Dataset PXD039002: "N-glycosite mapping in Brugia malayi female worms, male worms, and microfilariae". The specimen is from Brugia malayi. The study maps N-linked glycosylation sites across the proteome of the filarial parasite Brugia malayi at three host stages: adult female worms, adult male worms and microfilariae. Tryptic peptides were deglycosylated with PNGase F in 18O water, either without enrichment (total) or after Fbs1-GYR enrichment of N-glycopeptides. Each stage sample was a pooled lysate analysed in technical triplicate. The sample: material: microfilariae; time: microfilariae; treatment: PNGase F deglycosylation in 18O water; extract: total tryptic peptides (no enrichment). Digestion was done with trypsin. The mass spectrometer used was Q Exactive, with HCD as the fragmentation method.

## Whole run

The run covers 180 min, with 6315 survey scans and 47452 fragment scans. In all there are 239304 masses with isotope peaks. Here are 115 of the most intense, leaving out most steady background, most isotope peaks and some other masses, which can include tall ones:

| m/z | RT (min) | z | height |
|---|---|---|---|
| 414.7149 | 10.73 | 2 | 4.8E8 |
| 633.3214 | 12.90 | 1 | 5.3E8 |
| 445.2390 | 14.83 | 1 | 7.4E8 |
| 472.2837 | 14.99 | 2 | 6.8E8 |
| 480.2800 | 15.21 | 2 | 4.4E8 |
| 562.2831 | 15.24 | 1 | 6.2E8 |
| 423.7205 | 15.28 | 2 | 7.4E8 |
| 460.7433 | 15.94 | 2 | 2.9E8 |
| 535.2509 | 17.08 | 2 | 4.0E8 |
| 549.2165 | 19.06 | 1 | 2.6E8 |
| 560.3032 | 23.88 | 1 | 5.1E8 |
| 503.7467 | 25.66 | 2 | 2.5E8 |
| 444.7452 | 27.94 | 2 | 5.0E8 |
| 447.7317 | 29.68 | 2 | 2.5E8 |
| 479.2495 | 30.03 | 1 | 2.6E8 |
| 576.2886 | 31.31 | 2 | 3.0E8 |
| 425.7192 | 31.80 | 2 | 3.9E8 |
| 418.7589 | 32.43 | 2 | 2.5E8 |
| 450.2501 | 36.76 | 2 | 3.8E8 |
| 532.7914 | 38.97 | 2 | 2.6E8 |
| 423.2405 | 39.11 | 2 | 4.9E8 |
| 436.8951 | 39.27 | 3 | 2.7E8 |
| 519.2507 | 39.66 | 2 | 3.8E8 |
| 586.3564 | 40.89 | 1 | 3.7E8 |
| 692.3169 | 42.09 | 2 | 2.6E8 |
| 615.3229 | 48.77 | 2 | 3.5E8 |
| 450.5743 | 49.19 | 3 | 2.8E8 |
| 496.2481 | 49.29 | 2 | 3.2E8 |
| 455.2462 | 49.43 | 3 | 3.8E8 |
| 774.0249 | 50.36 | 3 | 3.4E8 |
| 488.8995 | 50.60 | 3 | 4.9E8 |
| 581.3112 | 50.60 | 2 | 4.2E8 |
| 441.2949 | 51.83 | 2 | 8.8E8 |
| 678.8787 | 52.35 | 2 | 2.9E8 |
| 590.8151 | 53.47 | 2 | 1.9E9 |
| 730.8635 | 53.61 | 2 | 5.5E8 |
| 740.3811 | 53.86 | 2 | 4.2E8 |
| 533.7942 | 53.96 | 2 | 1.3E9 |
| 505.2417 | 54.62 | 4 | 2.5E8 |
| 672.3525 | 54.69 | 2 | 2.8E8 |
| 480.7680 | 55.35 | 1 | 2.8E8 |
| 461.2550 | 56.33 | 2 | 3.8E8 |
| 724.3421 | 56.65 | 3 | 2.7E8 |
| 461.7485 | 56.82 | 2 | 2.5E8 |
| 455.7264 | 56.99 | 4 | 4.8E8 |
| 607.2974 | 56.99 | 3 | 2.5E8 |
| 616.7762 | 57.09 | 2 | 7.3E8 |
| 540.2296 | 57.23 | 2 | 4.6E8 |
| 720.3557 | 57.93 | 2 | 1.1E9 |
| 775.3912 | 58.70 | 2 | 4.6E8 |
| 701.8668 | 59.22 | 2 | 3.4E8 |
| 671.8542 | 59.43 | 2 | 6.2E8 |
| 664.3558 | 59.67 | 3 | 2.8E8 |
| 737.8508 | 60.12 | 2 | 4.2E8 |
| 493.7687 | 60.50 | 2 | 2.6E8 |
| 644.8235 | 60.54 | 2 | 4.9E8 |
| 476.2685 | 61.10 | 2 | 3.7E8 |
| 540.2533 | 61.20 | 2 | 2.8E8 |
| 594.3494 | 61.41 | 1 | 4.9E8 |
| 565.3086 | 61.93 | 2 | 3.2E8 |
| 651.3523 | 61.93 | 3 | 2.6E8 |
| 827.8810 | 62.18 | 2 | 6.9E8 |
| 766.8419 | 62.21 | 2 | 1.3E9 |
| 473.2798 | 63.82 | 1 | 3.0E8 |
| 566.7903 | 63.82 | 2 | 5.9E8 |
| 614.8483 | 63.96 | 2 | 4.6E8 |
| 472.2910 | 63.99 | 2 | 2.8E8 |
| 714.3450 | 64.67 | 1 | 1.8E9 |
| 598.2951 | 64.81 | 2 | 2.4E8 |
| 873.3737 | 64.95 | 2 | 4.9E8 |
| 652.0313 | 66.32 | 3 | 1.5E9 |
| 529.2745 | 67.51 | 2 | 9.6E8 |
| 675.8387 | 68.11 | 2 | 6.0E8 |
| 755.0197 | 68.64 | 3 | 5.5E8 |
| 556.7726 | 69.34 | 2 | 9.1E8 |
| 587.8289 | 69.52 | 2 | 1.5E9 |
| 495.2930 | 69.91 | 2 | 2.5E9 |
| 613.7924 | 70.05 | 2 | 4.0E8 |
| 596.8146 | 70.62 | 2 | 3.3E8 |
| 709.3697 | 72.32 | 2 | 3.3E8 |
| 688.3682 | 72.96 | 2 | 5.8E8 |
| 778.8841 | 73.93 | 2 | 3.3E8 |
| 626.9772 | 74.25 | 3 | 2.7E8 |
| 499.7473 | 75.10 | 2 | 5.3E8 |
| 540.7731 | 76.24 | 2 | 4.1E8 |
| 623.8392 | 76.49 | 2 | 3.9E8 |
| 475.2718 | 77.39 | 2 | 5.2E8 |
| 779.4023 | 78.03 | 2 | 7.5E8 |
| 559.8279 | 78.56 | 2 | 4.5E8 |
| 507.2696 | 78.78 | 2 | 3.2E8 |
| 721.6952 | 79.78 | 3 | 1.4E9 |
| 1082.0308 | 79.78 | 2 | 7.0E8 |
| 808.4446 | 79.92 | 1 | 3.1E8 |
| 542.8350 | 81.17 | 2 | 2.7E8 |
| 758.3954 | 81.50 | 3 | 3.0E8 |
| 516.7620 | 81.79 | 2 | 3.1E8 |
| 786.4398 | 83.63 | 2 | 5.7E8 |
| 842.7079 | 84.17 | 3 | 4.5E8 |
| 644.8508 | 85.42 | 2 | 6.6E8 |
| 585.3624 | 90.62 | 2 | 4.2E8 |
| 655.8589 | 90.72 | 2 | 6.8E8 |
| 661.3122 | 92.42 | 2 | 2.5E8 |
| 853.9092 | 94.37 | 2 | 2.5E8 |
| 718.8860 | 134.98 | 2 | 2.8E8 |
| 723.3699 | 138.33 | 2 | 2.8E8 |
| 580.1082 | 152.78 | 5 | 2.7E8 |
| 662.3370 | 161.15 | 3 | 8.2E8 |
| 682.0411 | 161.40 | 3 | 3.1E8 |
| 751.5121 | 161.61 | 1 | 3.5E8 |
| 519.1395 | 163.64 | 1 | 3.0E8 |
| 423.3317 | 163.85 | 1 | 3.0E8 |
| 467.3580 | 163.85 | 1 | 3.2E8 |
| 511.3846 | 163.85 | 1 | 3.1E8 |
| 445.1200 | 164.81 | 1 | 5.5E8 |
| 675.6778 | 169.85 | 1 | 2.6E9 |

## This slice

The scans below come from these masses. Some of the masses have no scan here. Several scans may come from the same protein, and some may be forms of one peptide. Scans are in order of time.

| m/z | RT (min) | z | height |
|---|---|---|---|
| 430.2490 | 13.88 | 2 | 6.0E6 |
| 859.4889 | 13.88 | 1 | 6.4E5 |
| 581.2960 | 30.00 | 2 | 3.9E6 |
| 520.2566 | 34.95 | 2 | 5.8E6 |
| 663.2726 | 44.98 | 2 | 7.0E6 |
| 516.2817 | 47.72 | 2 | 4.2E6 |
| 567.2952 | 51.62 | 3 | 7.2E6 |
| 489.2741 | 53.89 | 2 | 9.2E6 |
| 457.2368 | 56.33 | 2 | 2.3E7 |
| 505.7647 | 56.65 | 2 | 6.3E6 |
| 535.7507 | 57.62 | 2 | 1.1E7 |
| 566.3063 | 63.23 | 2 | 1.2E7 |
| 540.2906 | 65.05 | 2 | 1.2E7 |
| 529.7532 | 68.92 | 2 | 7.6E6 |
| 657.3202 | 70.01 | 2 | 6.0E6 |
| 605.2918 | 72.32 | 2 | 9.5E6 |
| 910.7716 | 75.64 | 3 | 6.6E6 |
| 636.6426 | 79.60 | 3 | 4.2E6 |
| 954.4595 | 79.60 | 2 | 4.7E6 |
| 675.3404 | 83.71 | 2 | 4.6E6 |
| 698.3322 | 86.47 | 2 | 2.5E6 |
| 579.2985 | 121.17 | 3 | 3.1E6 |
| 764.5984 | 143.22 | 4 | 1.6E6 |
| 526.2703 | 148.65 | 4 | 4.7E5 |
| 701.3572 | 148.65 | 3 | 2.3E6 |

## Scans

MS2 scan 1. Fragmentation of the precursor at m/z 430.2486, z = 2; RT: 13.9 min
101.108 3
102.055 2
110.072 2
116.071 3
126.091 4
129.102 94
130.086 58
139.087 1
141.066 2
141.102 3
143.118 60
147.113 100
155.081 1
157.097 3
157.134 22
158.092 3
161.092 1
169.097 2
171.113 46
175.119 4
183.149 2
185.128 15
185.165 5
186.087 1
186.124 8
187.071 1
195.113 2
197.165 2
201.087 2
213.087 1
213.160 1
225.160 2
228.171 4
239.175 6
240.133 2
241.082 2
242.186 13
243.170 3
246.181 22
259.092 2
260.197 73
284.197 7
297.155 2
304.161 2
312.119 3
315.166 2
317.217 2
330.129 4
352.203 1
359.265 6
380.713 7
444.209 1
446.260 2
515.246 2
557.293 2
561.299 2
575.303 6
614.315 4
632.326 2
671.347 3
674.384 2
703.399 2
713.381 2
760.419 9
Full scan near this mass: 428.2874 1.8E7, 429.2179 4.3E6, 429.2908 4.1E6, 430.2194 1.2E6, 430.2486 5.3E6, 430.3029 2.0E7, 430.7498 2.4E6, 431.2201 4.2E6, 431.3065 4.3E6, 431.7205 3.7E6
Candidates, best first:
#1 VGKEEAVK (prob. 0.99)
Protein: 60S ribosomal protein L11, putative (Bm13718, A0A0J9Y7T7)
Assignments: K immonium at 101.108 | E immonium at 102.055 | a2 at 129.102 | y1-NH3 at 130.086 | b2-H2O at 139.087 | internal AV-CO at 143.118 | y1 at 147.113 | b2 at 157.097 | internal AV at 171.113 | internal GK at 186.124 | internal EA at 201.087 | y2-H2O at 228.171 | internal EE-H2O at 241.082 | y2 at 246.181 | internal EE at 259.092 | internal GKE-H2O at 297.155 | internal EEA-H2O at 312.119 | internal GKE at 315.166 | y3 at 317.217 | internal EEA at 330.129 | y6++ at 352.203 | y7++ at 380.713 | internal GKEE at 444.209 | y4 at 446.260 | y5-H2O at 557.293 | y5 at 575.303 | b6 at 614.315 | y6 at 703.399 | b7 at 713.381 | y7 at 760.419

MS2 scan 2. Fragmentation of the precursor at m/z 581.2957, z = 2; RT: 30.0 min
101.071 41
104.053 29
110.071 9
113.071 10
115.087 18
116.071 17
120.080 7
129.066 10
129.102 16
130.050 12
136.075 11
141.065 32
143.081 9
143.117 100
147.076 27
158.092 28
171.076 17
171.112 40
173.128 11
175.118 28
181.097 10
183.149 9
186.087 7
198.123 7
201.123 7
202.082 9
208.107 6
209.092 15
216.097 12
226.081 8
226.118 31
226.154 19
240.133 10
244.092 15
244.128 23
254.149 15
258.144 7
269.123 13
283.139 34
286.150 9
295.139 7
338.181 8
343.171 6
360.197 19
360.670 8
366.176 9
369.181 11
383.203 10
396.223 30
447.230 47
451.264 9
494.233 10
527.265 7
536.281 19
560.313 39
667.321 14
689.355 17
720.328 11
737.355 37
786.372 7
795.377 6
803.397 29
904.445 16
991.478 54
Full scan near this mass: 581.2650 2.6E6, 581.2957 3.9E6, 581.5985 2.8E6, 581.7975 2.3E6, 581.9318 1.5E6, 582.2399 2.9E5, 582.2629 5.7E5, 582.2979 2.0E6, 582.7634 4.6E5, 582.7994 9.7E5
Candidates, best first:
#1 AVSTNELSGGAR (prob. 0.99)
Protein: Dynamin (bma-dyn-1.1, A0A0J9Y987)
Assignments: a2 at 143.117 | y1-NH3 at 158.092 | b2 at 171.112 | y1 at 175.118 | internal GGA at 186.087 | internal SGG at 202.082 | b3-H2O at 240.133 | b3 at 258.144 | y3-NH3 at 286.150 | y4-NH3 at 343.171 | y4 at 360.197 | y5 at 447.230 | y6 at 560.313 | y7 at 689.355 | y8-NH3 at 786.372 | y8 at 803.397 | y9 at 904.445 | y10 at 991.478

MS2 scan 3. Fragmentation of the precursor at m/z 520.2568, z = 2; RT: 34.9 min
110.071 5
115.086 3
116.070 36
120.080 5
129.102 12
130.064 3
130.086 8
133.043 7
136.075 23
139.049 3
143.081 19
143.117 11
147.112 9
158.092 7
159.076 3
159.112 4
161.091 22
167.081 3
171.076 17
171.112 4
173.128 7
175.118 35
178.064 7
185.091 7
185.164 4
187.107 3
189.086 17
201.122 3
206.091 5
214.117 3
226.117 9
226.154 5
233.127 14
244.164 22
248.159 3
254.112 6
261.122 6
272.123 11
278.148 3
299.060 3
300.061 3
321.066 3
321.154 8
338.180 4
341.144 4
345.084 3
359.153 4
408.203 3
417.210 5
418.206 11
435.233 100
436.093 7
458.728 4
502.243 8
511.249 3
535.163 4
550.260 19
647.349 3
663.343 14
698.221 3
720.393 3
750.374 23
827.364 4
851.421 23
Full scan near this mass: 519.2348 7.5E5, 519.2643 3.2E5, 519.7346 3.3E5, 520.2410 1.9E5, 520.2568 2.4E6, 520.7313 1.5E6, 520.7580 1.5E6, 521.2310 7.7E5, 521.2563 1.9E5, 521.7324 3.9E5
Candidates, best first:
#1 STTSIDPYR (prob. 0.99)
Protein: BMA-AAGR-4 (bma-aagr-4, A0A0H5S6I5)
Assignments: Y immonium at 136.075 | y1-NH3 at 158.092 | a2 at 161.091 | b2-H2O at 171.076 | internal SI-CO at 173.128 | y1 at 175.118 | b2 at 189.086 | internal SI at 201.122 | internal PY-CO at 233.127 | internal PY at 261.122 | b3-H2O at 272.123 | y2-NH3 at 321.154 | y2 at 338.180 | b4-H2O at 359.153 | y7-H2O++ at 417.210 | y3-NH3 at 418.206 | y3 at 435.233 | parent-H2O++ at 511.249 | y4 at 550.260 | y5 at 663.343 | y6 at 750.374 | y7 at 851.421

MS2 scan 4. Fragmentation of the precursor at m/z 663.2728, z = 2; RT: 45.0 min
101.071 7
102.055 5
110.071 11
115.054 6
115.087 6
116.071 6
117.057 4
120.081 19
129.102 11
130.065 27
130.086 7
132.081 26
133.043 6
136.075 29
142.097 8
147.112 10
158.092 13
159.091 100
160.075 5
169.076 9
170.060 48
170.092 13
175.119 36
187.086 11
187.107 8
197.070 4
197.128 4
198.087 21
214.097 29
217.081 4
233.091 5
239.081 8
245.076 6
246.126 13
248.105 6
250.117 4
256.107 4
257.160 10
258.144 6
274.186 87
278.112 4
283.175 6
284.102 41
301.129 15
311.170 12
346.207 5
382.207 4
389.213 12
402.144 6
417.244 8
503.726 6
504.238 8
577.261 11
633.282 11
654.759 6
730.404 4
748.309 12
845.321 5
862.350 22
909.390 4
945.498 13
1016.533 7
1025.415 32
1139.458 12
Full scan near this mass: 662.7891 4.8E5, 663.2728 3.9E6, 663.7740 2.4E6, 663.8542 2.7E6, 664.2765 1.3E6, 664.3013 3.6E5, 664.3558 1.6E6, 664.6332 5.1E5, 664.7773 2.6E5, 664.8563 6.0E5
Candidates, best first:
#1 WNYNDEDDVR (prob. 0.99)
Protein: BMA-AAGR-4 (bma-aagr-4, A0A0H5S6I5)
Assignments: E immonium at 102.055 | Y immonium at 136.075 | y1-NH3 at 158.092 | W immonium at 159.091 | y1 at 175.119 | internal DE-CO at 217.081 | internal DE at 245.076 | internal NY-CO at 250.117 | y2-NH3 at 257.160 | y2 at 274.186 | internal NY at 278.112 | b2-NH3 at 284.102 | b2 at 301.129 | y3 at 389.213 | y4 at 504.238 | y5 at 633.282 | parent-NH3++ at 654.759 | y6 at 748.309 | y7-NH3 at 845.321 | y7 at 862.350 | y8 at 1025.415 | y9 at 1139.458

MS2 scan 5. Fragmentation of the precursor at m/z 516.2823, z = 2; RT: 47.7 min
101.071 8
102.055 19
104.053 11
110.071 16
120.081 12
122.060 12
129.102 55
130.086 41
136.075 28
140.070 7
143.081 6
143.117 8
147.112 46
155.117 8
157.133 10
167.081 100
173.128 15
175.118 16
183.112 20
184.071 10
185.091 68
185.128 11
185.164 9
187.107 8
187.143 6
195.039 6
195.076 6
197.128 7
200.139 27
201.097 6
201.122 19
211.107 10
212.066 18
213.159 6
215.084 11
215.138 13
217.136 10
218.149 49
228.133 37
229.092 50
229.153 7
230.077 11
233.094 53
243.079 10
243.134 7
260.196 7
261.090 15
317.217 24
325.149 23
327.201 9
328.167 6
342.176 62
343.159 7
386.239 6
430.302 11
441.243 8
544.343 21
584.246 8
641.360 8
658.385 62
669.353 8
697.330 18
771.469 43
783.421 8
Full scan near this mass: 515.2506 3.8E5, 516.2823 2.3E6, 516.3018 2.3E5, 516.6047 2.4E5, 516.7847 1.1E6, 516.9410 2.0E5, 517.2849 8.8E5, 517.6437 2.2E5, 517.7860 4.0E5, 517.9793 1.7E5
Candidates, best first:
#1 EMINNLVAK (prob. 0.99)
Protein: BMA-AAGR-4 (bma-aagr-4, A0A0H5S6I5)
Assignments: a1 at 102.055 | M immonium at 104.053 | y1-H2O at 129.102 | y1-NH3 at 130.086 | y1 at 147.112 | y2-H2O at 200.139 | y2-NH3 at 201.122 | y2 at 218.149 | a2 at 233.094 | b2-H2O at 243.079 | b2 at 261.090 | y3 at 317.217 | internal NLV at 327.201 | internal INN at 342.176 | y7++ at 386.239 | y4 at 430.302 | internal NNLV at 441.243 | y5 at 544.343 | b5-H2O at 584.246 | y6-NH3 at 641.360 | y6 at 658.385 | b6-H2O at 697.330 | y7 at 771.469

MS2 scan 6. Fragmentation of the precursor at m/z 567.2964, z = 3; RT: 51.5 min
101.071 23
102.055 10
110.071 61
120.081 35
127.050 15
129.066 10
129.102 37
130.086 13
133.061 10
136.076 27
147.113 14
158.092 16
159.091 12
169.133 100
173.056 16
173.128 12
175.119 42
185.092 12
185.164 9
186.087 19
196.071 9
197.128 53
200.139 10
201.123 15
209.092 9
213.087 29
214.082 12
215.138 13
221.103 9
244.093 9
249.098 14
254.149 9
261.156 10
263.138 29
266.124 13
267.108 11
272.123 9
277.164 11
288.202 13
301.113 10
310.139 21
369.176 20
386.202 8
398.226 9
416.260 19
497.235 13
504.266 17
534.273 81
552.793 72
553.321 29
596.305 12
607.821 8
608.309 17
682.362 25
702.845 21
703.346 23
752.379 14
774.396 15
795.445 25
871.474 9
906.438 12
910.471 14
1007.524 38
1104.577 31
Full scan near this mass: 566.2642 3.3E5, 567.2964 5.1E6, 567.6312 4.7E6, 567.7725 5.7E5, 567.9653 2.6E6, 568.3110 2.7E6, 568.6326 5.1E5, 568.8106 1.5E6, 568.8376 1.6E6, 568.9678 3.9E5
Candidates, best first:
#1 VPVGDQPPDIEHQIR (prob. 0.99)
Protein: Dynamin (bma-dyn-1.1, A0A0J9Y987)
Assignments: Q immonium at 101.071 | E immonium at 102.055 | H immonium at 110.071 | y1-NH3 at 158.092 | a2 at 169.133 | internal GD at 173.056 | y1 at 175.119 | internal PD-CO at 185.092 | b2 at 197.128 | internal PD at 213.087 | internal DQ at 244.093 | internal EH-H2O at 249.098 | internal PVG at 254.149 | internal HQ at 266.124 | internal EH at 267.108 | internal VGD at 272.123 | y4++ at 277.164 | y2 at 288.202 | internal GDQ at 301.113 | internal PPD at 310.139 | internal PVGD at 369.176 | y6++ at 398.226 | y3 at 416.260 | internal PVGDQ at 497.235 | y8++ at 504.266 | y14+++ at 534.273 | y9++ at 552.793 | y4 at 553.321 | b6 at 596.305 | y10-H2O++ at 607.821 | y10-NH3++ at 608.309 | y5 at 682.362 | y12++ at 702.845 | y12++ iso1 at 703.346 | y13++ at 752.379 | y6 at 795.445 | y7 at 910.471 | y8 at 1007.524 | y9 at 1104.577

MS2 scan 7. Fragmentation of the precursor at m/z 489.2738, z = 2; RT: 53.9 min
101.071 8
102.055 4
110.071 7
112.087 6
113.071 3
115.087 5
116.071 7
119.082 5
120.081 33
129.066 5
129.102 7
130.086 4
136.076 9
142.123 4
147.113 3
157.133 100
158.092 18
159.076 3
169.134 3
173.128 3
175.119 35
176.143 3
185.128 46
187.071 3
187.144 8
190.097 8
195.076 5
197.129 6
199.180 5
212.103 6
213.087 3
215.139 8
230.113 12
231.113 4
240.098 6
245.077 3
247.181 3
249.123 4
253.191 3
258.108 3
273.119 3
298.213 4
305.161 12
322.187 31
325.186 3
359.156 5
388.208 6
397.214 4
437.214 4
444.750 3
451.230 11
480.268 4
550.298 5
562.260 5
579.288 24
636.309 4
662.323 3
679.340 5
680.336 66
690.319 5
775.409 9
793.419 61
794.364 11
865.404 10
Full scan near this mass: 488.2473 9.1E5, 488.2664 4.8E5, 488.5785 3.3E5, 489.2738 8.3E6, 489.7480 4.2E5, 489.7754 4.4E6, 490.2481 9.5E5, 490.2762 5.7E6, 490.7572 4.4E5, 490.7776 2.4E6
Candidates, best first:
#1 ALLTQEFR (prob. 0.99)
Protein: BMA-AAGR-4 (bma-aagr-4, A0A0H5S6I5)
Assignments: Q immonium at 101.071 | E immonium at 102.055 | R-NH3 immonium at 112.087 | F immonium at 120.081 | a2 at 157.133 | y1-NH3 at 158.092 | y1 at 175.119 | b2 at 185.128 | internal LT-CO at 187.144 | internal LT-H2O at 197.129 | internal TQ-H2O at 212.103 | internal LT at 215.139 | internal TQ at 230.113 | internal QE-H2O at 240.098 | internal QE at 258.108 | b3 at 298.213 | y2-NH3 at 305.161 | y2 at 322.187 | internal TQE at 359.156 | y6-H2O++ at 388.208 | y6++ at 397.214 | y7-H2O++ at 444.750 | y3 at 451.230 | parent-H2O++ at 480.268 | y4-NH3 at 562.260 | y4 at 579.288 | y5-H2O at 662.323 | y5 at 680.336 | y6-H2O at 775.409 | y6 at 793.419

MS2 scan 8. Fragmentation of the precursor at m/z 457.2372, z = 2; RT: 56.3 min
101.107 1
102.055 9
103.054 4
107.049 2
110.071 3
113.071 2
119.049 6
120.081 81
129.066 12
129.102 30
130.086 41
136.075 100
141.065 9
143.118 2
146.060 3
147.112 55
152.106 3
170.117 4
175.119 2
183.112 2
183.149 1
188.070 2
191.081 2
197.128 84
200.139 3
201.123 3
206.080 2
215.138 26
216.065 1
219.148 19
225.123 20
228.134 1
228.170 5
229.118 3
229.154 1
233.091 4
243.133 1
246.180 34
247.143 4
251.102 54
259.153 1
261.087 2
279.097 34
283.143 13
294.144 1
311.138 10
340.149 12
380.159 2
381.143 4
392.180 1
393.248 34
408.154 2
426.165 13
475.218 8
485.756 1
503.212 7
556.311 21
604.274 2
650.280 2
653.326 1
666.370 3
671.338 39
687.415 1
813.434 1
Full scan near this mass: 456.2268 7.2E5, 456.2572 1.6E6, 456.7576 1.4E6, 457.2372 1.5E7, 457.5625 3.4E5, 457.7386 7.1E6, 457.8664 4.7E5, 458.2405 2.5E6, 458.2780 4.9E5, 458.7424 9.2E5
Candidates, best first:
#1 ELDYFVK (prob. 0.99)
Protein: BMA-AAGR-4 (bma-aagr-4, A0A0H5S6I5)
Assignments: K immonium at 101.107 | a1 at 102.055 | F immonium at 120.081 | y1-H2O at 129.102 | y1-NH3 at 130.086 | Y immonium at 136.075 | y1 at 147.112 | internal LD-CO at 201.123 | a2 at 215.138 | internal FV-CO at 219.148 | b2-H2O at 225.123 | y2-H2O at 228.170 | internal LD at 229.118 | y2-NH3 at 229.154 | b2 at 243.133 | y2 at 246.180 | internal FV at 247.143 | internal DY-CO at 251.102 | internal DY at 279.097 | internal YF-CO at 283.143 | internal YF at 311.138 | b3-H2O at 340.149 | internal LDY at 392.180 | y3 at 393.248 | internal DYF at 426.165 | b4-H2O at 503.212 | y4 at 556.311 | b5-H2O at 650.280 | y5-H2O at 653.326 | y5 at 671.338

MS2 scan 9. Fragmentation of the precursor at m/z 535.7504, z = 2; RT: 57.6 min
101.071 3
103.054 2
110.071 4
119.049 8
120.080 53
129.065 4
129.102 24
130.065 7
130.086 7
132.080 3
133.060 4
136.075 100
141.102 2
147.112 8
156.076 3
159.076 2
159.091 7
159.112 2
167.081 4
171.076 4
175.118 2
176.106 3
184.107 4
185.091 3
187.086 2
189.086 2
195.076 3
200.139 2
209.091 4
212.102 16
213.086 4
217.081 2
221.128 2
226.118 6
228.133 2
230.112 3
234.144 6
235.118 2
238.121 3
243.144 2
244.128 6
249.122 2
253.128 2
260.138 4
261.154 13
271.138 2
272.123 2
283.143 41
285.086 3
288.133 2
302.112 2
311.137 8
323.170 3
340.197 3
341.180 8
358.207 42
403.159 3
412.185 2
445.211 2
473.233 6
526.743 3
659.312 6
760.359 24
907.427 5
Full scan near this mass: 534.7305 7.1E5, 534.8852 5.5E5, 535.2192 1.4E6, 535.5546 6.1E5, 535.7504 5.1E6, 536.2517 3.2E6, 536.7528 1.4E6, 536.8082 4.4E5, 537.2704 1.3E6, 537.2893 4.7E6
Candidates, best first:
#1 YFTWDPNK (prob. 0.99)
Protein: BMA-AAGR-4 (bma-aagr-4, A0A0H5S6I5)
Assignments: F immonium at 120.080 | y1-H2O at 129.102 | y1-NH3 at 130.086 | Y immonium at 136.075 | y1 at 147.112 | W immonium at 159.091 | internal PN-CO at 184.107 | internal DP-CO at 185.091 | internal PN at 212.102 | internal DP at 213.086 | internal FT-CO at 221.128 | y2-H2O at 243.144 | y2-NH3 at 244.128 | internal FT at 249.122 | internal TW-CO at 260.138 | y2 at 261.154 | a2 at 283.143 | internal TW at 288.133 | internal WD at 302.112 | b2 at 311.137 | y3-H2O at 340.197 | y3-NH3 at 341.180 | y3 at 358.207 | internal TWD at 403.159 | b3 at 412.185 | y7-H2O++ at 445.211 | y4 at 473.233 | parent-H2O++ at 526.743 | y5 at 659.312 | y6 at 760.359 | y7 at 907.427

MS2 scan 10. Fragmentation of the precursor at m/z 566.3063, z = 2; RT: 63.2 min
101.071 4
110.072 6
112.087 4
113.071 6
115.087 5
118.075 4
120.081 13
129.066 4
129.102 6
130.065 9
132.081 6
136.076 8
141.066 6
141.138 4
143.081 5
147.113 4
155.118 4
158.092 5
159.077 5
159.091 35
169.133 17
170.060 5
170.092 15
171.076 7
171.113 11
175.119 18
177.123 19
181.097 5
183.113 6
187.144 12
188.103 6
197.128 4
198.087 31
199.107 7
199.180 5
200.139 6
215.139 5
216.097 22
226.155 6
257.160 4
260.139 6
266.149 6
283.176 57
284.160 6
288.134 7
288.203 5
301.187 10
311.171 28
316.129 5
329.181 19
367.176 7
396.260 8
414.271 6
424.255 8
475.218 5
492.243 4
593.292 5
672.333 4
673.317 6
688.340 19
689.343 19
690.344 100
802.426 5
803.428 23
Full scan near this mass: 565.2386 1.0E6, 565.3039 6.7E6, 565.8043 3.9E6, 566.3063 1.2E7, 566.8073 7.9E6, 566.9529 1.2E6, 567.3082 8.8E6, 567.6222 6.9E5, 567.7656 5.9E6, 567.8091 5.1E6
Candidates, best first:
#1 GGTIIPTWER as its M+2 isotope (prob. 0.75)
Protein: BMA-AAGR-4 (bma-aagr-4, A0A0H5S6I5), if the peptide is right
Assignments: R-NH3 immonium at 112.087 | y1-NH3 at 158.092 | W immonium at 159.091 | y1 at 175.119 | a3 at 188.103 | b3-H2O at 198.087 | b3 at 216.097 | a4 at 301.187 | b4-H2O at 311.171 | b4 at 329.181 | b5-H2O at 424.255 | y5 at 688.340 | y5 iso1 at 689.343 | y5 iso2 at 690.344

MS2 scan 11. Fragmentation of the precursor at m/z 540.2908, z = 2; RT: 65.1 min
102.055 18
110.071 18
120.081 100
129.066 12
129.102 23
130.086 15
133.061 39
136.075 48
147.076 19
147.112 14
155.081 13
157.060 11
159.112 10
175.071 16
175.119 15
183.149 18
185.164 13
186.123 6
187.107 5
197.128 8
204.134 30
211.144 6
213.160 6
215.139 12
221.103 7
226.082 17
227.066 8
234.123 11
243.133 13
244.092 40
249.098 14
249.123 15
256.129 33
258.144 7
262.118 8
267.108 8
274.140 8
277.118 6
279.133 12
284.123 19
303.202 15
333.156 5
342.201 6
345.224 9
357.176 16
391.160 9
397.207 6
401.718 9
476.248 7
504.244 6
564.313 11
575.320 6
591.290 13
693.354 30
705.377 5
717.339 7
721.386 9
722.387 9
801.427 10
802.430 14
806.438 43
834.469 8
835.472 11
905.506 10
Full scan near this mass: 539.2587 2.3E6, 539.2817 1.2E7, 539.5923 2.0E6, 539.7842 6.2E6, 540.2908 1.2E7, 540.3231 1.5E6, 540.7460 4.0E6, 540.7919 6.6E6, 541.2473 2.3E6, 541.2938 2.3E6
Candidates, best first:
#1 SSVLENFVGK (prob. 0.99)
Protein: Dynamin (bma-dyn-1.1, A0A0J9Y987)
Assignments: E immonium at 102.055 | F immonium at 120.081 | y1-H2O at 129.102 | y1-NH3 at 130.086 | a2 at 147.076 | y1 at 147.112 | b2-H2O at 157.060 | b2 at 175.071 | y2-H2O at 186.123 | y2-NH3 at 187.107 | y2 at 204.134 | b3-H2O at 256.129 | b3 at 274.140 | y3 at 303.202 | internal VLE at 342.201 | internal ENF at 391.160 | y5 at 564.313 | y6 at 693.354 | y7 at 806.438 | y8 at 905.506
Further peaks fit a co-eluting peptide: DQLFANLEK, charge 2, m/z 539.28; its peaks: b2 at 244.092 | b3 at 357.176 | b4 at 504.244 | y6 at 721.386 | y7 at 834.469

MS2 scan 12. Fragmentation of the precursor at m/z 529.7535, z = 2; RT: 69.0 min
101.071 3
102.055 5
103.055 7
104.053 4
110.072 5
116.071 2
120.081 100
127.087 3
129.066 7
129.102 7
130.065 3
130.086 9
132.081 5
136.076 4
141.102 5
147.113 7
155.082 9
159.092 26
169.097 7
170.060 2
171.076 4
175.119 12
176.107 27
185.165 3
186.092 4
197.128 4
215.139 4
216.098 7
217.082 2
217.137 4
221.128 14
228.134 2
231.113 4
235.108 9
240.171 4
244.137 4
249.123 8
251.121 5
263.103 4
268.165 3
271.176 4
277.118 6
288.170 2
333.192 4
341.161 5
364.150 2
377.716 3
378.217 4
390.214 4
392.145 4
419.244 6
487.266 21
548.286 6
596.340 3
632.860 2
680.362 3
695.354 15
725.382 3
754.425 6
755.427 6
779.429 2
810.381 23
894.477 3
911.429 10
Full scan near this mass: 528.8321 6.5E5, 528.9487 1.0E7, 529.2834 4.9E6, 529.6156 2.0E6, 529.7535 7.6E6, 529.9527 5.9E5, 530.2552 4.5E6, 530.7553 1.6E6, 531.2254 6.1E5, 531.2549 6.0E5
Candidates, best first:
#1 FTDFEMIR (prob. 0.99)
Protein: Dynamin (bma-dyn-1.1, A0A0J9Y987)
Assignments: E immonium at 102.055 | M immonium at 104.053 | F immonium at 120.081 | y1 at 175.119 | internal TD at 217.082 | a2 at 221.128 | b2-H2O at 231.113 | internal DF-CO at 235.108 | b2 at 249.123 | internal DF at 263.103 | y2-NH3 at 271.176 | internal FE at 277.118 | b3 at 364.150 | internal DFE at 392.145 | y3 at 419.244 | y4 at 548.286 | y5 at 695.354 | y6 at 810.381 | y7 at 911.429

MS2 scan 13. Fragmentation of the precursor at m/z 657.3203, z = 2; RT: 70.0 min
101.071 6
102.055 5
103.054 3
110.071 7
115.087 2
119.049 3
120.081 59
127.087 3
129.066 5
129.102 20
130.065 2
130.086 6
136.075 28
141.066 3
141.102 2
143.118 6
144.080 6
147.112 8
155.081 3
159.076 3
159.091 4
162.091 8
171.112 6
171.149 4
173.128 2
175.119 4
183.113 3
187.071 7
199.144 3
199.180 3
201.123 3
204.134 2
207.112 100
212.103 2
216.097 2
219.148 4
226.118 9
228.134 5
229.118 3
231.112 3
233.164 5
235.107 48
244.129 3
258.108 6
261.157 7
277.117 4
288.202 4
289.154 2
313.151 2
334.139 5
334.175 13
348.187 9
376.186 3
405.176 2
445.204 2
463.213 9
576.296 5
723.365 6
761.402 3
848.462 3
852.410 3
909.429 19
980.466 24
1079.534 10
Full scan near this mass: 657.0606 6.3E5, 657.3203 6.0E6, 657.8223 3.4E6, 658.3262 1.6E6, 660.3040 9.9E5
Candidates, best first:
#1 SFVAGEFLDSNK (prob. 0.99)
Protein: Lysophospholipid acyltransferase 5 (bma-mboa-6, A0A0I9N9D6)
Assignments: internal AG-CO at 101.071 | E immonium at 102.055 | F immonium at 120.081 | internal AG at 129.066 | y1-H2O at 129.102 | y1-NH3 at 130.086 | internal VA-CO at 143.118 | y1 at 147.112 | internal GE-CO at 159.076 | internal VA at 171.112 | internal GE at 187.071 | internal LD-CO at 201.123 | a2 at 207.112 | internal VAG at 228.134 | internal LD at 229.118 | b2 at 235.107 | y2-NH3 at 244.129 | internal AGE at 258.108 | y2 at 261.157 | internal EF at 277.117 | internal GEF at 334.139 | b3 at 334.175 | y3 at 348.187 | internal FLD at 376.186 | internal AGEF at 405.176 | y4-H2O at 445.204 | y4 at 463.213 | y5 at 576.296 | y6 at 723.365 | y7 at 852.410 | y8 at 909.429 | y9 at 980.466 | y10 at 1079.534

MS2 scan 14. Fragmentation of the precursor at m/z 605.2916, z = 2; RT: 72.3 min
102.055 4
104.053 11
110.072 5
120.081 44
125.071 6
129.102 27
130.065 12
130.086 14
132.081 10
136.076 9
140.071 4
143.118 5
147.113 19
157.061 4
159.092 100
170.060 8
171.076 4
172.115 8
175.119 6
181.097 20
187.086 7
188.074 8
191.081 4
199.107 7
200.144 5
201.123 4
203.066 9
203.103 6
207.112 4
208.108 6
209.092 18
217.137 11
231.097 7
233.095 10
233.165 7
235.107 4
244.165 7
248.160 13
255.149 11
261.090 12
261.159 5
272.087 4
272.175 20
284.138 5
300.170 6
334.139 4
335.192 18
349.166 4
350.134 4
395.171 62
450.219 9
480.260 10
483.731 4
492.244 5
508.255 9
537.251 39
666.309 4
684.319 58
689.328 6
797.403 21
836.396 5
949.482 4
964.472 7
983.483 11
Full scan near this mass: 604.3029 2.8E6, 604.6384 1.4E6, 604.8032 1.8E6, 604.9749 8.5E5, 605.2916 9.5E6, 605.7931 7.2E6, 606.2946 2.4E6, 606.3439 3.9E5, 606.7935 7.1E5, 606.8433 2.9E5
Candidates, best first:
#1 EPWLFSDSTK (prob. 0.99)
Protein: BMA-AAGR-4 (bma-aagr-4, A0A0H5S6I5)
Assignments: a1 at 102.055 | F immonium at 120.081 | y1-H2O at 129.102 | y1-NH3 at 130.086 | y1 at 147.113 | W immonium at 159.092 | a2 at 199.107 | internal SD at 203.066 | internal FS-CO at 207.112 | b2-H2O at 209.092 | internal LF-CO at 233.165 | internal FS at 235.107 | y2 at 248.160 | internal LF at 261.159 | internal WL-CO at 272.175 | internal PW at 284.138 | internal WL at 300.170 | y3 at 335.192 | internal FSD at 350.134 | b3-H2O at 395.171 | y4 at 450.219 | y8-NH3++ at 483.731 | y8++ at 492.244 | b4-H2O at 508.255 | y5 at 537.251 | y6-H2O at 666.309 | y6 at 684.319 | y7 at 797.403 | y8 at 983.483

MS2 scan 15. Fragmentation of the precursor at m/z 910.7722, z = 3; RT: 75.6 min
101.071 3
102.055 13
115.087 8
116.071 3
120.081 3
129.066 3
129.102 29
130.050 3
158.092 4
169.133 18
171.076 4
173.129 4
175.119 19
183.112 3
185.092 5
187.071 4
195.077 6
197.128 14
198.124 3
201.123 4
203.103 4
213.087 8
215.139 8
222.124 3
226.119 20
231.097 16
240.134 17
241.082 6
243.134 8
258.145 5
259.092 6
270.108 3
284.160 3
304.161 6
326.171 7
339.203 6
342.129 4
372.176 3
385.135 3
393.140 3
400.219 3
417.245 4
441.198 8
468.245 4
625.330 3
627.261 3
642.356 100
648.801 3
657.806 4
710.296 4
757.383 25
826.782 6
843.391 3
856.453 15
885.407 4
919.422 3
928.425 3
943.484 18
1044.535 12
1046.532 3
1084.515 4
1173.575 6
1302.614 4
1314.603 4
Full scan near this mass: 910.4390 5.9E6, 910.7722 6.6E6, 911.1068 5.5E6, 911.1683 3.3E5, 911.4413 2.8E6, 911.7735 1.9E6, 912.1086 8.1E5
Candidates, best first:
#1 EKPVEDGETVTEIEETSVDPQLER as its M+1 isotope (prob. 0.98)
Protein: Dynamin (bma-dyn-1.1, A0A0J9Y987)
Assignments: Q immonium at 101.071 | a1 at 102.055 | y1-NH3 at 158.092 | internal PV-CO at 169.133 | internal TV-CO at 173.129 | y1 at 175.119 | internal TV-H2O at 183.112 | internal DP-CO at 185.092 | internal GE at 187.071 | internal PV at 197.128 | internal PQ-CO at 198.124 | internal TV at 201.123 | internal ET-CO at 203.103 | internal DP at 213.087 | internal EI-CO at 215.139 | internal PQ at 226.119 | internal ET at 231.097 | b2-H2O at 240.134 | internal EE-H2O at 241.082 | internal EI at 243.134 | b2 at 258.145 | internal EE at 259.092 | y2 at 304.161 | internal PVE at 326.171 | internal PQL at 339.203 | internal EIE at 372.176 | y3-NH3 at 400.219 | y3 at 417.245 | internal PVED at 441.198 | internal PQLE at 468.245 | y5-NH3 at 625.330 | internal PVEDGE at 627.261 | y5 at 642.356 | b12-H2O++ at 648.801 | b12++ at 657.806 | y6 at 757.383 | b15++ at 843.391 | y7 at 856.453 | b16-NH3++ at 885.407 | b17-H2O++ at 928.425 | y8 at 943.484 | y9 at 1044.535 | b10 at 1084.515 | y10 at 1173.575 | y11 at 1302.614 | b12 at 1314.603

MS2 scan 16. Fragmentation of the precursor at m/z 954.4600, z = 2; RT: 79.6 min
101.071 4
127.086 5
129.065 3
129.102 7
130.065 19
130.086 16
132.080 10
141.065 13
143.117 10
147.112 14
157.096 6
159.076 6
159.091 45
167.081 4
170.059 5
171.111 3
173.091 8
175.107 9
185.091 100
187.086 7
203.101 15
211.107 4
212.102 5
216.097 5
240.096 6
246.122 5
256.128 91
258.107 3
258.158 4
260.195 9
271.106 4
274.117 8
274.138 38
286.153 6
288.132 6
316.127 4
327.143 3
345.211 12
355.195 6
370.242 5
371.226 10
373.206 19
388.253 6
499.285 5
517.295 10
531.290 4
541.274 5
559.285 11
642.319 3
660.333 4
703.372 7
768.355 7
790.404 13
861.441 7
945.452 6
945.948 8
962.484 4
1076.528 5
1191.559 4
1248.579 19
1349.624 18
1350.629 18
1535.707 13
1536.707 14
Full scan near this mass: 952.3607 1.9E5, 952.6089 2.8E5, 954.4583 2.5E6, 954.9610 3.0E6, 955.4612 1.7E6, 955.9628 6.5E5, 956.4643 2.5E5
Candidates, best first:
#1 TTAVWTGDNTASWEQLK (prob. 0.99)
Protein: BMA-AAGR-4 (bma-aagr-4, A0A0H5S6I5)
Assignments: Q immonium at 101.071 | y1-H2O at 129.102 | y1-NH3 at 130.086 | internal TG-H2O at 141.065 | internal AV-CO at 143.117 | y1 at 147.112 | internal TG at 159.076 | W immonium at 159.091 | internal AV at 171.111 | internal TA at 173.091 | a2 at 175.107 | b2-H2O at 185.091 | b2 at 203.101 | internal NT at 216.097 | internal EQ-H2O at 240.096 | internal SW-CO at 246.122 | b3-H2O at 256.128 | internal EQ at 258.107 | internal VW-CO at 258.158 | y2 at 260.195 | internal SW at 274.117 | b3 at 274.138 | internal VW at 286.153 | internal WT at 288.132 | internal WE at 316.127 | a4 at 345.211 | b4-H2O at 355.195 | y3-H2O at 370.242 | y3-NH3 at 371.226 | b4 at 373.206 | y3 at 388.253 | y4-H2O at 499.285 | y4 at 517.295 | a5 at 531.290 | b5-H2O at 541.274 | b5 at 559.285 | b6-H2O at 642.319 | b6 at 660.333 | y5 at 703.372 | y13++ at 768.355 | y6 at 790.404 | y7 at 861.441 | parent-H2O++ at 945.452 | parent-NH3++ at 945.948 | y8 at 962.484 | y9 at 1076.528 | y10 at 1191.559 | y11 at 1248.579 | y12 at 1349.624 | y12 iso1 at 1350.629 | y13 at 1535.707 | y13 iso1 at 1536.707

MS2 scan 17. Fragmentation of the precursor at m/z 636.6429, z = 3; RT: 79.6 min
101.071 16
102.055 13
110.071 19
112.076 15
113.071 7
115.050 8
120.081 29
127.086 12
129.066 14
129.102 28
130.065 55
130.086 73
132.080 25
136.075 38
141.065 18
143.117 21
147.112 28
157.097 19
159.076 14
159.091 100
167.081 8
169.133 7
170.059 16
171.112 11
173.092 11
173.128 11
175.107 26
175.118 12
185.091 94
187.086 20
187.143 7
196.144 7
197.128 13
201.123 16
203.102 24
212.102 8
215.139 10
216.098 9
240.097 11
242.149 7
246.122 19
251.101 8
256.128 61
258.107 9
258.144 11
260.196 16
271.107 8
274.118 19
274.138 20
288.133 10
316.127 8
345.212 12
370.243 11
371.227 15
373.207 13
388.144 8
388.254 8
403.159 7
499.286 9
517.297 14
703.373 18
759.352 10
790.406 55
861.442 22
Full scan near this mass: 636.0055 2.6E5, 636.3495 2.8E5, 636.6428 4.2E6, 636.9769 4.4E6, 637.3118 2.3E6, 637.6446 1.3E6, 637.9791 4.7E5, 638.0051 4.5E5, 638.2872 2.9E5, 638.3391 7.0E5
Same neutral mass as scan 16, in a different charge state and at about the same time. The peaks in common include that scan's b4, y1, y2, y3, y4, y5, y6 and y7.
Candidates, best first:
#1 TTAVWTGDNTASWEQLK (prob. 0.99)
Protein: BMA-AAGR-4 (bma-aagr-4, A0A0H5S6I5)
Assignments: Q immonium at 101.071 | E immonium at 102.055 | y1-H2O at 129.102 | y1-NH3 at 130.086 | internal TG-H2O at 141.065 | internal AV-CO at 143.117 | y1 at 147.112 | internal TG at 159.076 | W immonium at 159.091 | internal AV at 171.112 | internal TA at 173.092 | a2 at 175.107 | b2-H2O at 185.091 | b2 at 203.102 | internal NT at 216.098 | internal EQ-H2O at 240.097 | internal QL at 242.149 | internal SW-CO at 246.122 | b3-H2O at 256.128 | internal EQ at 258.107 | y2 at 260.196 | internal SW at 274.118 | b3 at 274.138 | internal WT at 288.133 | internal WE at 316.127 | a4 at 345.212 | y3-H2O at 370.243 | y3-NH3 at 371.227 | b4 at 373.207 | internal TGDN at 388.144 | y3 at 388.254 | internal SWE at 403.159 | y4-H2O at 499.286 | y4 at 517.297 | y5 at 703.373 | y13-H2O++ at 759.352 | y6 at 790.406 | y7 at 861.442

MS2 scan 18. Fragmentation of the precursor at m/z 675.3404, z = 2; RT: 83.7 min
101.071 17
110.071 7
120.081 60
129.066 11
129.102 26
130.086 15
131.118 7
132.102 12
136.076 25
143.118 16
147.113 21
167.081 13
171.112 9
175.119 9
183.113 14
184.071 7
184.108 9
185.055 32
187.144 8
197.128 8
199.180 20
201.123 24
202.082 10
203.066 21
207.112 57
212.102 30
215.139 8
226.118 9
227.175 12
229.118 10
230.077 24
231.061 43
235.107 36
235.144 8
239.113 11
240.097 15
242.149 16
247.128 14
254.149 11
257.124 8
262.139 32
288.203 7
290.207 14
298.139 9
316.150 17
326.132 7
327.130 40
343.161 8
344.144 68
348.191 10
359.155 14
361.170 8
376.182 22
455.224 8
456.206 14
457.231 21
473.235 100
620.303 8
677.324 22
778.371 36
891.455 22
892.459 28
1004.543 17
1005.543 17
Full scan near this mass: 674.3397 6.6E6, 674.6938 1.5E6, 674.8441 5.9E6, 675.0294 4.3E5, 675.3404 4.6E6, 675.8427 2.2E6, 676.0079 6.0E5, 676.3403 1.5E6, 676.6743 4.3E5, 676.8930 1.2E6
Candidates, best first:
#1 SFLQQQSGINDL (prob. 0.90)
Protein: Transcription and mRNA export factor ENY2 (Bm9035, A0A0J9XPQ1)
Assignments: Q immonium at 101.071 | F immonium at 120.081 | y1 at 132.102 | a2 at 207.112 | y2-H2O at 229.118 | b2 at 235.107 | y2 at 247.128 | y3-H2O at 343.161 | y3-NH3 at 344.144 | b3 at 348.191 | y3 at 361.170 | y4-NH3 at 457.231
Further peaks fit a co-eluting peptide: DDILLTGFPNDK, charge 2, m/z 674.34; its peaks: y1 at 147.113 | b2 at 231.061 | y2 at 262.139 | y3 at 376.182 | y4 at 473.235 | y5 at 620.303 | y6 at 677.324 | y7 at 778.371 | y8 at 891.455 | y9 at 1004.543

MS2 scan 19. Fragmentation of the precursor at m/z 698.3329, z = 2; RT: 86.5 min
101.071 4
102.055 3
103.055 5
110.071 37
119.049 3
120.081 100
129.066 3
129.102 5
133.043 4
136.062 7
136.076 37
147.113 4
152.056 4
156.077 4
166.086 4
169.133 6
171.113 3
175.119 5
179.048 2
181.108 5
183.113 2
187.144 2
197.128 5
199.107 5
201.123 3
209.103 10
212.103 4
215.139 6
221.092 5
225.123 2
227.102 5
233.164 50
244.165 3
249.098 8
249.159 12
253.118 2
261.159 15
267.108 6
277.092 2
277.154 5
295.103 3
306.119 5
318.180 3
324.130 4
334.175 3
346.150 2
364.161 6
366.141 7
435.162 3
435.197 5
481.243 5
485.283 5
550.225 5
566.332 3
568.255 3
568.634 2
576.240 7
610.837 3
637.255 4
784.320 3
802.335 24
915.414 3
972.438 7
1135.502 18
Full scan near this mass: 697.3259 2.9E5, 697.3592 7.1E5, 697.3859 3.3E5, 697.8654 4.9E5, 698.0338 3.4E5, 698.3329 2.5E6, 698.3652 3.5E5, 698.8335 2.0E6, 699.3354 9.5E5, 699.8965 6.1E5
Candidates, best first:
#1 FIYGLPEHADSF (prob. 0.99)
Protein: BMA-AAGR-4 (bma-aagr-4, A0A0H5S6I5)
Assignments: E immonium at 102.055 | H immonium at 110.071 | F immonium at 120.081 | Y immonium at 136.076 | y1 at 166.086 | internal GL at 171.113 | internal HA-CO at 181.108 | internal PE-CO at 199.107 | internal HA at 209.103 | internal YG at 221.092 | internal PE at 227.102 | a2 at 233.164 | internal EH-H2O at 249.098 | internal IY-CO at 249.159 | y2 at 253.118 | b2 at 261.159 | internal EH at 267.108 | internal IY at 277.154 | internal HAD at 324.130 | internal IYG at 334.175 | internal PEH-H2O at 346.150 | internal PEH at 364.161 | internal PEHA at 435.197 | b4 at 481.243 | internal PEHAD at 550.225 | y10++ at 568.255 | y5 at 576.240 | internal PEHADS at 637.255 | y7-H2O at 784.320 | y7 at 802.335 | y8 at 915.414 | y9 at 972.438 | y10 at 1135.502

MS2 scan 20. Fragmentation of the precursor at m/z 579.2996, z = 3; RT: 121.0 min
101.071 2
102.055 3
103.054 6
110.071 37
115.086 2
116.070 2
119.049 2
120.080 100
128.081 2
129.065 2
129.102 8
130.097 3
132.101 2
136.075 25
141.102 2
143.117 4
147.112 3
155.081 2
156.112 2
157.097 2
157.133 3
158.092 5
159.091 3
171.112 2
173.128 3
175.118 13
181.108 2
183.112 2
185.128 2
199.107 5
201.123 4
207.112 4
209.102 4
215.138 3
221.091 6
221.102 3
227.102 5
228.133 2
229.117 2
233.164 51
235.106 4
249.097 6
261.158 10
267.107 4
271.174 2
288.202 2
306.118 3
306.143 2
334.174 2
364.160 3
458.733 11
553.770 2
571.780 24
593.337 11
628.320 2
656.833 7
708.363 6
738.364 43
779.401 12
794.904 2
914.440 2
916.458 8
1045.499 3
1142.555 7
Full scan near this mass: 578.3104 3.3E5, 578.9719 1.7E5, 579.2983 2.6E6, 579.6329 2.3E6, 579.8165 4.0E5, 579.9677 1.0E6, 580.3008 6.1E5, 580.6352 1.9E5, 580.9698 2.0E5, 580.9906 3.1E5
Relative to scan 19, this peptide measures about 340.23 Da heavier. Recurring here: that scan's b2. Shifted by that mass, divided by the ion's charge: scan 19's y2 to 593.337 (y5 here), y5 to 916.458 (y8 here), y7 to 1142.555 (y10 here), y10++ to 738.364 (y13++ here).
Candidates, best first:
#1 FIYGLPEHADSFALR (prob. 0.99)
Protein: BMA-AAGR-4 (bma-aagr-4, A0A0H5S6I5)
Assignments: E immonium at 102.055 | H immonium at 110.071 | F immonium at 120.080 | Y immonium at 136.075 | internal GL-CO at 143.117 | internal AL-CO at 157.133 | y1-NH3 at 158.092 | internal GL at 171.112 | y1 at 175.118 | internal HA-CO at 181.108 | internal AL at 185.128 | internal PE-CO at 199.107 | internal SF-CO at 207.112 | internal HA at 209.102 | internal YG at 221.091 | internal PE at 227.102 | a2 at 233.164 | internal SF at 235.106 | internal EH-H2O at 249.097 | b2 at 261.158 | internal EH at 267.107 | y2-NH3 at 271.174 | y2 at 288.202 | internal SFA at 306.143 | internal IYG at 334.174 | internal PEH at 364.160 | y8++ at 458.733 | y10++ at 571.780 | y5 at 593.337 | y11++ at 628.320 | y12++ at 656.833 | y6 at 708.363 | y13++ at 738.364 | y7 at 779.401 | y14++ at 794.904 | y8 at 916.458 | y9 at 1045.499 | y10 at 1142.555

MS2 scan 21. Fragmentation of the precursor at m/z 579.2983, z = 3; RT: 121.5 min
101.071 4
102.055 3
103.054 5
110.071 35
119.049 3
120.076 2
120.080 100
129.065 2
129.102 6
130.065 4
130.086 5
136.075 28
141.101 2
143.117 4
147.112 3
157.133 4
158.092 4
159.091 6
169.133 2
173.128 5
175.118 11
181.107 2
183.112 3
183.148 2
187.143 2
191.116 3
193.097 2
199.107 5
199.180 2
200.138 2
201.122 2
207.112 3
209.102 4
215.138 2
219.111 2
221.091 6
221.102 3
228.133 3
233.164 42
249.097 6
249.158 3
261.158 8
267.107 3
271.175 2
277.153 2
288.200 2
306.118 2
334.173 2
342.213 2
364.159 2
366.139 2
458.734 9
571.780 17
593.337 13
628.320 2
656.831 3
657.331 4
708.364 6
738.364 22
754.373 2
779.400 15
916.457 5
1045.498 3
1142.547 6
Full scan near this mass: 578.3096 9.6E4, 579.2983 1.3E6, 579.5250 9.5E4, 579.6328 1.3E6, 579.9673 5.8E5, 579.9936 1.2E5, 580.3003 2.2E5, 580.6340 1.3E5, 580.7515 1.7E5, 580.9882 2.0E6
Same precursor as scan 20. The peaks in common include that scan's y8, y8++, y9, y10, y10++, y11++, y12++ and y13++.
Candidates, best first:
#1 FIYGLPEHADSFALR (prob. 0.99)
Protein: BMA-AAGR-4 (bma-aagr-4, A0A0H5S6I5)
Assignments: E immonium at 102.055 | H immonium at 110.071 | F immonium at 120.080 | Y immonium at 136.075 | y1-NH3 at 158.092 | y1 at 175.118 | internal HA-CO at 181.107 | internal FA-CO at 191.116 | internal YG-CO at 193.097 | internal HA at 209.102 | internal FA at 219.111 | internal YG at 221.091 | a2 at 233.164 | internal EH-H2O at 249.097 | internal IY-CO at 249.158 | b2 at 261.158 | internal EH at 267.107 | y2-NH3 at 271.175 | internal IY at 277.153 | y2 at 288.200 | internal IYG at 334.173 | y3-NH3 at 342.213 | internal PEH at 364.159 | y8++ at 458.734 | y10++ at 571.780 | y5 at 593.337 | y11++ at 628.320 | y12++ at 656.831 | y12++ iso1 at 657.331 | y6 at 708.364 | y13++ at 738.364 | y7 at 779.400 | y8 at 916.457 | y9 at 1045.498 | y10 at 1142.547

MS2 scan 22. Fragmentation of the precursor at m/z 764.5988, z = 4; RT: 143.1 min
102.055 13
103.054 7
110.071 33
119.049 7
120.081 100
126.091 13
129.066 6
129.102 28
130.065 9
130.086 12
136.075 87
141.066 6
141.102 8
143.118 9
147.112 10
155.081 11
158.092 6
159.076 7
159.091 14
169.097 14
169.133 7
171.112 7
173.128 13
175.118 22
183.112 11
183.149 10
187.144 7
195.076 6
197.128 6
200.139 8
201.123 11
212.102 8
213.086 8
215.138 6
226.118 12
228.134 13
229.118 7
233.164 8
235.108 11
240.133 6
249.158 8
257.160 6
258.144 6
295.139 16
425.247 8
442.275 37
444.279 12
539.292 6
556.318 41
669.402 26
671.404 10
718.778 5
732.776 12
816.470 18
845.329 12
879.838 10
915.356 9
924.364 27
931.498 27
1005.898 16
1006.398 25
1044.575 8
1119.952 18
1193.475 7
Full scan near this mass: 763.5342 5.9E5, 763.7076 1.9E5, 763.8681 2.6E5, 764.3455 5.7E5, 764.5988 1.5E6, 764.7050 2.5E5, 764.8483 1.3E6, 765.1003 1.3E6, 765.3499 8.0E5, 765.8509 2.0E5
Candidates, best first:
#1 KSDGEDYEGHC[Carbamidomethyl]WPGASAYLDFLNPAVR as its M+1 isotope (prob. 0.90)
Protein: BMA-AAGR-4 (bma-aagr-4, A0A0H5S6I5)
Assignments: E immonium at 102.055 | H immonium at 110.071 | F immonium at 120.081 | internal GA at 129.066 | Y immonium at 136.075 | internal AS-H2O at 141.066 | internal PA-CO at 141.102 | internal AV-CO at 143.118 | internal PG at 155.081 | y1-NH3 at 158.092 | internal AS at 159.076 | W immonium at 159.091 | internal PA at 169.097 | internal AV at 171.112 | y1 at 175.118 | internal LN-CO at 200.139 | internal LD-CO at 201.123 | internal NP at 212.102 | internal PGA at 226.118 | internal LN at 228.134 | internal LD at 229.118 | internal AY at 235.108 | y2-NH3 at 257.160 | y4-NH3 at 425.247 | y4 at 442.275 | y5-NH3 at 539.292 | y5 at 556.318 | y6 at 669.402 | b12++ at 732.776 | y7 at 816.470 | b15++ at 845.329 | b16-H2O++ at 879.838 | b17-H2O++ at 915.356 | y8 at 931.498 | b18++ at 1005.898 | b18++ iso1 at 1006.398 | y9 at 1044.575 | b20++ at 1119.952 | b21++ at 1193.475

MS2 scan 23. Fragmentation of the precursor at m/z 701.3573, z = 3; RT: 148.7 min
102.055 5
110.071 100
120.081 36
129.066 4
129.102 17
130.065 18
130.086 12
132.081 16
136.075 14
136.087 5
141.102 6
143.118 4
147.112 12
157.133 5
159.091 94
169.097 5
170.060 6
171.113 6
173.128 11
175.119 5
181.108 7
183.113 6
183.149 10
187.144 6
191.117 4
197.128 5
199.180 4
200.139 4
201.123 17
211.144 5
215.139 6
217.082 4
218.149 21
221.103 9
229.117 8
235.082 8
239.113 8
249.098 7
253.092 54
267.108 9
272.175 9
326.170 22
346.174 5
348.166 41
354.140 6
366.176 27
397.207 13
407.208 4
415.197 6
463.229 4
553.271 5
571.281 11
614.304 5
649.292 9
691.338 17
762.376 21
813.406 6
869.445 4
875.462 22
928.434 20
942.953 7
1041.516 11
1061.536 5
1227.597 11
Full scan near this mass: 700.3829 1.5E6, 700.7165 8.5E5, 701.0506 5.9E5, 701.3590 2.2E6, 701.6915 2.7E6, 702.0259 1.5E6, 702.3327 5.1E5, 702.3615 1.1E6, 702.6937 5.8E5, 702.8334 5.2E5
Candidates, best first:
#1 HDIPLDAIWLDIEHTDAK (prob. 0.99)
Protein: BMA-AAGR-4 (bma-aagr-4, A0A0H5S6I5)
Assignments: E immonium at 102.055 | H immonium at 110.071 | y1-H2O at 129.102 | y1-NH3 at 130.086 | y1 at 147.112 | W immonium at 159.091 | internal IP-CO at 183.149 | y2-H2O at 200.139 | y2-NH3 at 201.123 | internal IP at 211.144 | internal TD at 217.082 | y2 at 218.149 | internal HT-H2O at 221.103 | internal DI at 229.117 | b2-H2O at 235.082 | internal HT at 239.113 | internal EH-H2O at 249.098 | b2 at 253.092 | internal EH at 267.108 | internal DIP at 326.170 | b6++ at 346.174 | b3-H2O at 348.166 | internal HTD at 354.140 | b3 at 366.176 | internal PLDA at 397.207 | y7++ at 407.208 | internal WLD at 415.197 | b4 at 463.229 | y5-H2O at 553.271 | y5 at 571.281 | y10++ at 614.304 | b6 at 691.338 | b7 at 762.376 | y7 at 813.406 | b8 at 875.462 | y8 at 928.434 | b16++ at 942.953 | y9 at 1041.516 | b9 at 1061.536 | y10 at 1227.597

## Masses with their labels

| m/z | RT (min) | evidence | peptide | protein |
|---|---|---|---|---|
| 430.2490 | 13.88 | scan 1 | VGKEEAVK | 60S ribosomal protein L11, putative (A0A0J9Y7T7) |
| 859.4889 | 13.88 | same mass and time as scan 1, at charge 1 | VGKEEAVK | 60S ribosomal protein L11, putative (A0A0J9Y7T7) |
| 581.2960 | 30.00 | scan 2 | AVSTNELSGGAR | bma-dyn-1.1 |
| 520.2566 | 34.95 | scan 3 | STTSIDPYR | bma-aagr-4 |
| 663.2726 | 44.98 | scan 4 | WNYNDEDDVR | bma-aagr-4 |
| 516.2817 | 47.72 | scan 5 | EMINNLVAK | bma-aagr-4 |
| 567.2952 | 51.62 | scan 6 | VPVGDQPPDIEHQIR | bma-dyn-1.1 |
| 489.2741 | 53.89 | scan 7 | ALLTQEFR | bma-aagr-4 |
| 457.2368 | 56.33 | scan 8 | ELDYFVK | bma-aagr-4 |
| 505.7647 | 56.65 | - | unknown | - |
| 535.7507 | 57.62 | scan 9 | YFTWDPNK | bma-aagr-4 |
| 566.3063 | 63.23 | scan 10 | GGTIIPTWER as its M+2 isotope (uncertain) | bma-aagr-4, if the peptide is right |
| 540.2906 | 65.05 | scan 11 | SSVLENFVGK | bma-dyn-1.1 |
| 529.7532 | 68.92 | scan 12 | FTDFEMIR | bma-dyn-1.1 |
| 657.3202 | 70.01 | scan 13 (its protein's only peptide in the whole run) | SFVAGEFLDSNK | bma-mboa-6 (rests on one peptide) |
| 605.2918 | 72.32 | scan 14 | EPWLFSDSTK | bma-aagr-4 |
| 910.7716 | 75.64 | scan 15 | EKPVEDGETVTEIEETSVDPQLER as its M+1 isotope | bma-dyn-1.1 |
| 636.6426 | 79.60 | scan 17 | TTAVWTGDNTASWEQLK | bma-aagr-4 |
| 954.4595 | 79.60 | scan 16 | TTAVWTGDNTASWEQLK | bma-aagr-4 |
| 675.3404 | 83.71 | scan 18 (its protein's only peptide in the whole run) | SFLQQQSGINDL | Transcription and mRNA export factor ENY2 (A0A0J9XPQ1) (rests on one peptide) |
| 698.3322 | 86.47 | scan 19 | FIYGLPEHADSF | bma-aagr-4 |
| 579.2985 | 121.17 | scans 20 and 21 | FIYGLPEHADSFALR | bma-aagr-4 |
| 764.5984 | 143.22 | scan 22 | KSDGEDYEGHC[Carbamidomethyl]WPGASAYLDFLNPAVR as its M+1 isotope | bma-aagr-4 |
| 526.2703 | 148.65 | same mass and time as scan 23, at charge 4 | HDIPLDAIWLDIEHTDAK | bma-aagr-4 |
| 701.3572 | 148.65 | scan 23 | HDIPLDAIWLDIEHTDAK | bma-aagr-4 |

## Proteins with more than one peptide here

- Scans 2, 6, 11, 12 and 15: 5 peptides of Dynamin (bma-dyn-1.1, A0A0J9Y987). These scans cover residues 47-56, 94-101, 146-160, 354-365 and 629-652 of its 844 residues.
- Scans 3, 4, 5, 7, 8, 9, 14, 16, 17, 19, 20, 21, 22 and 23: 12 peptides of BMA-AAGR-4 (bma-aagr-4, A0A0H5S6I5). These scans cover residues 253-276, 399-408, 417-434, 436-443, 449-457, 483-516, 609-625, 683-692 and 938-945 of its 968 residues. Scan 10 may belong here too.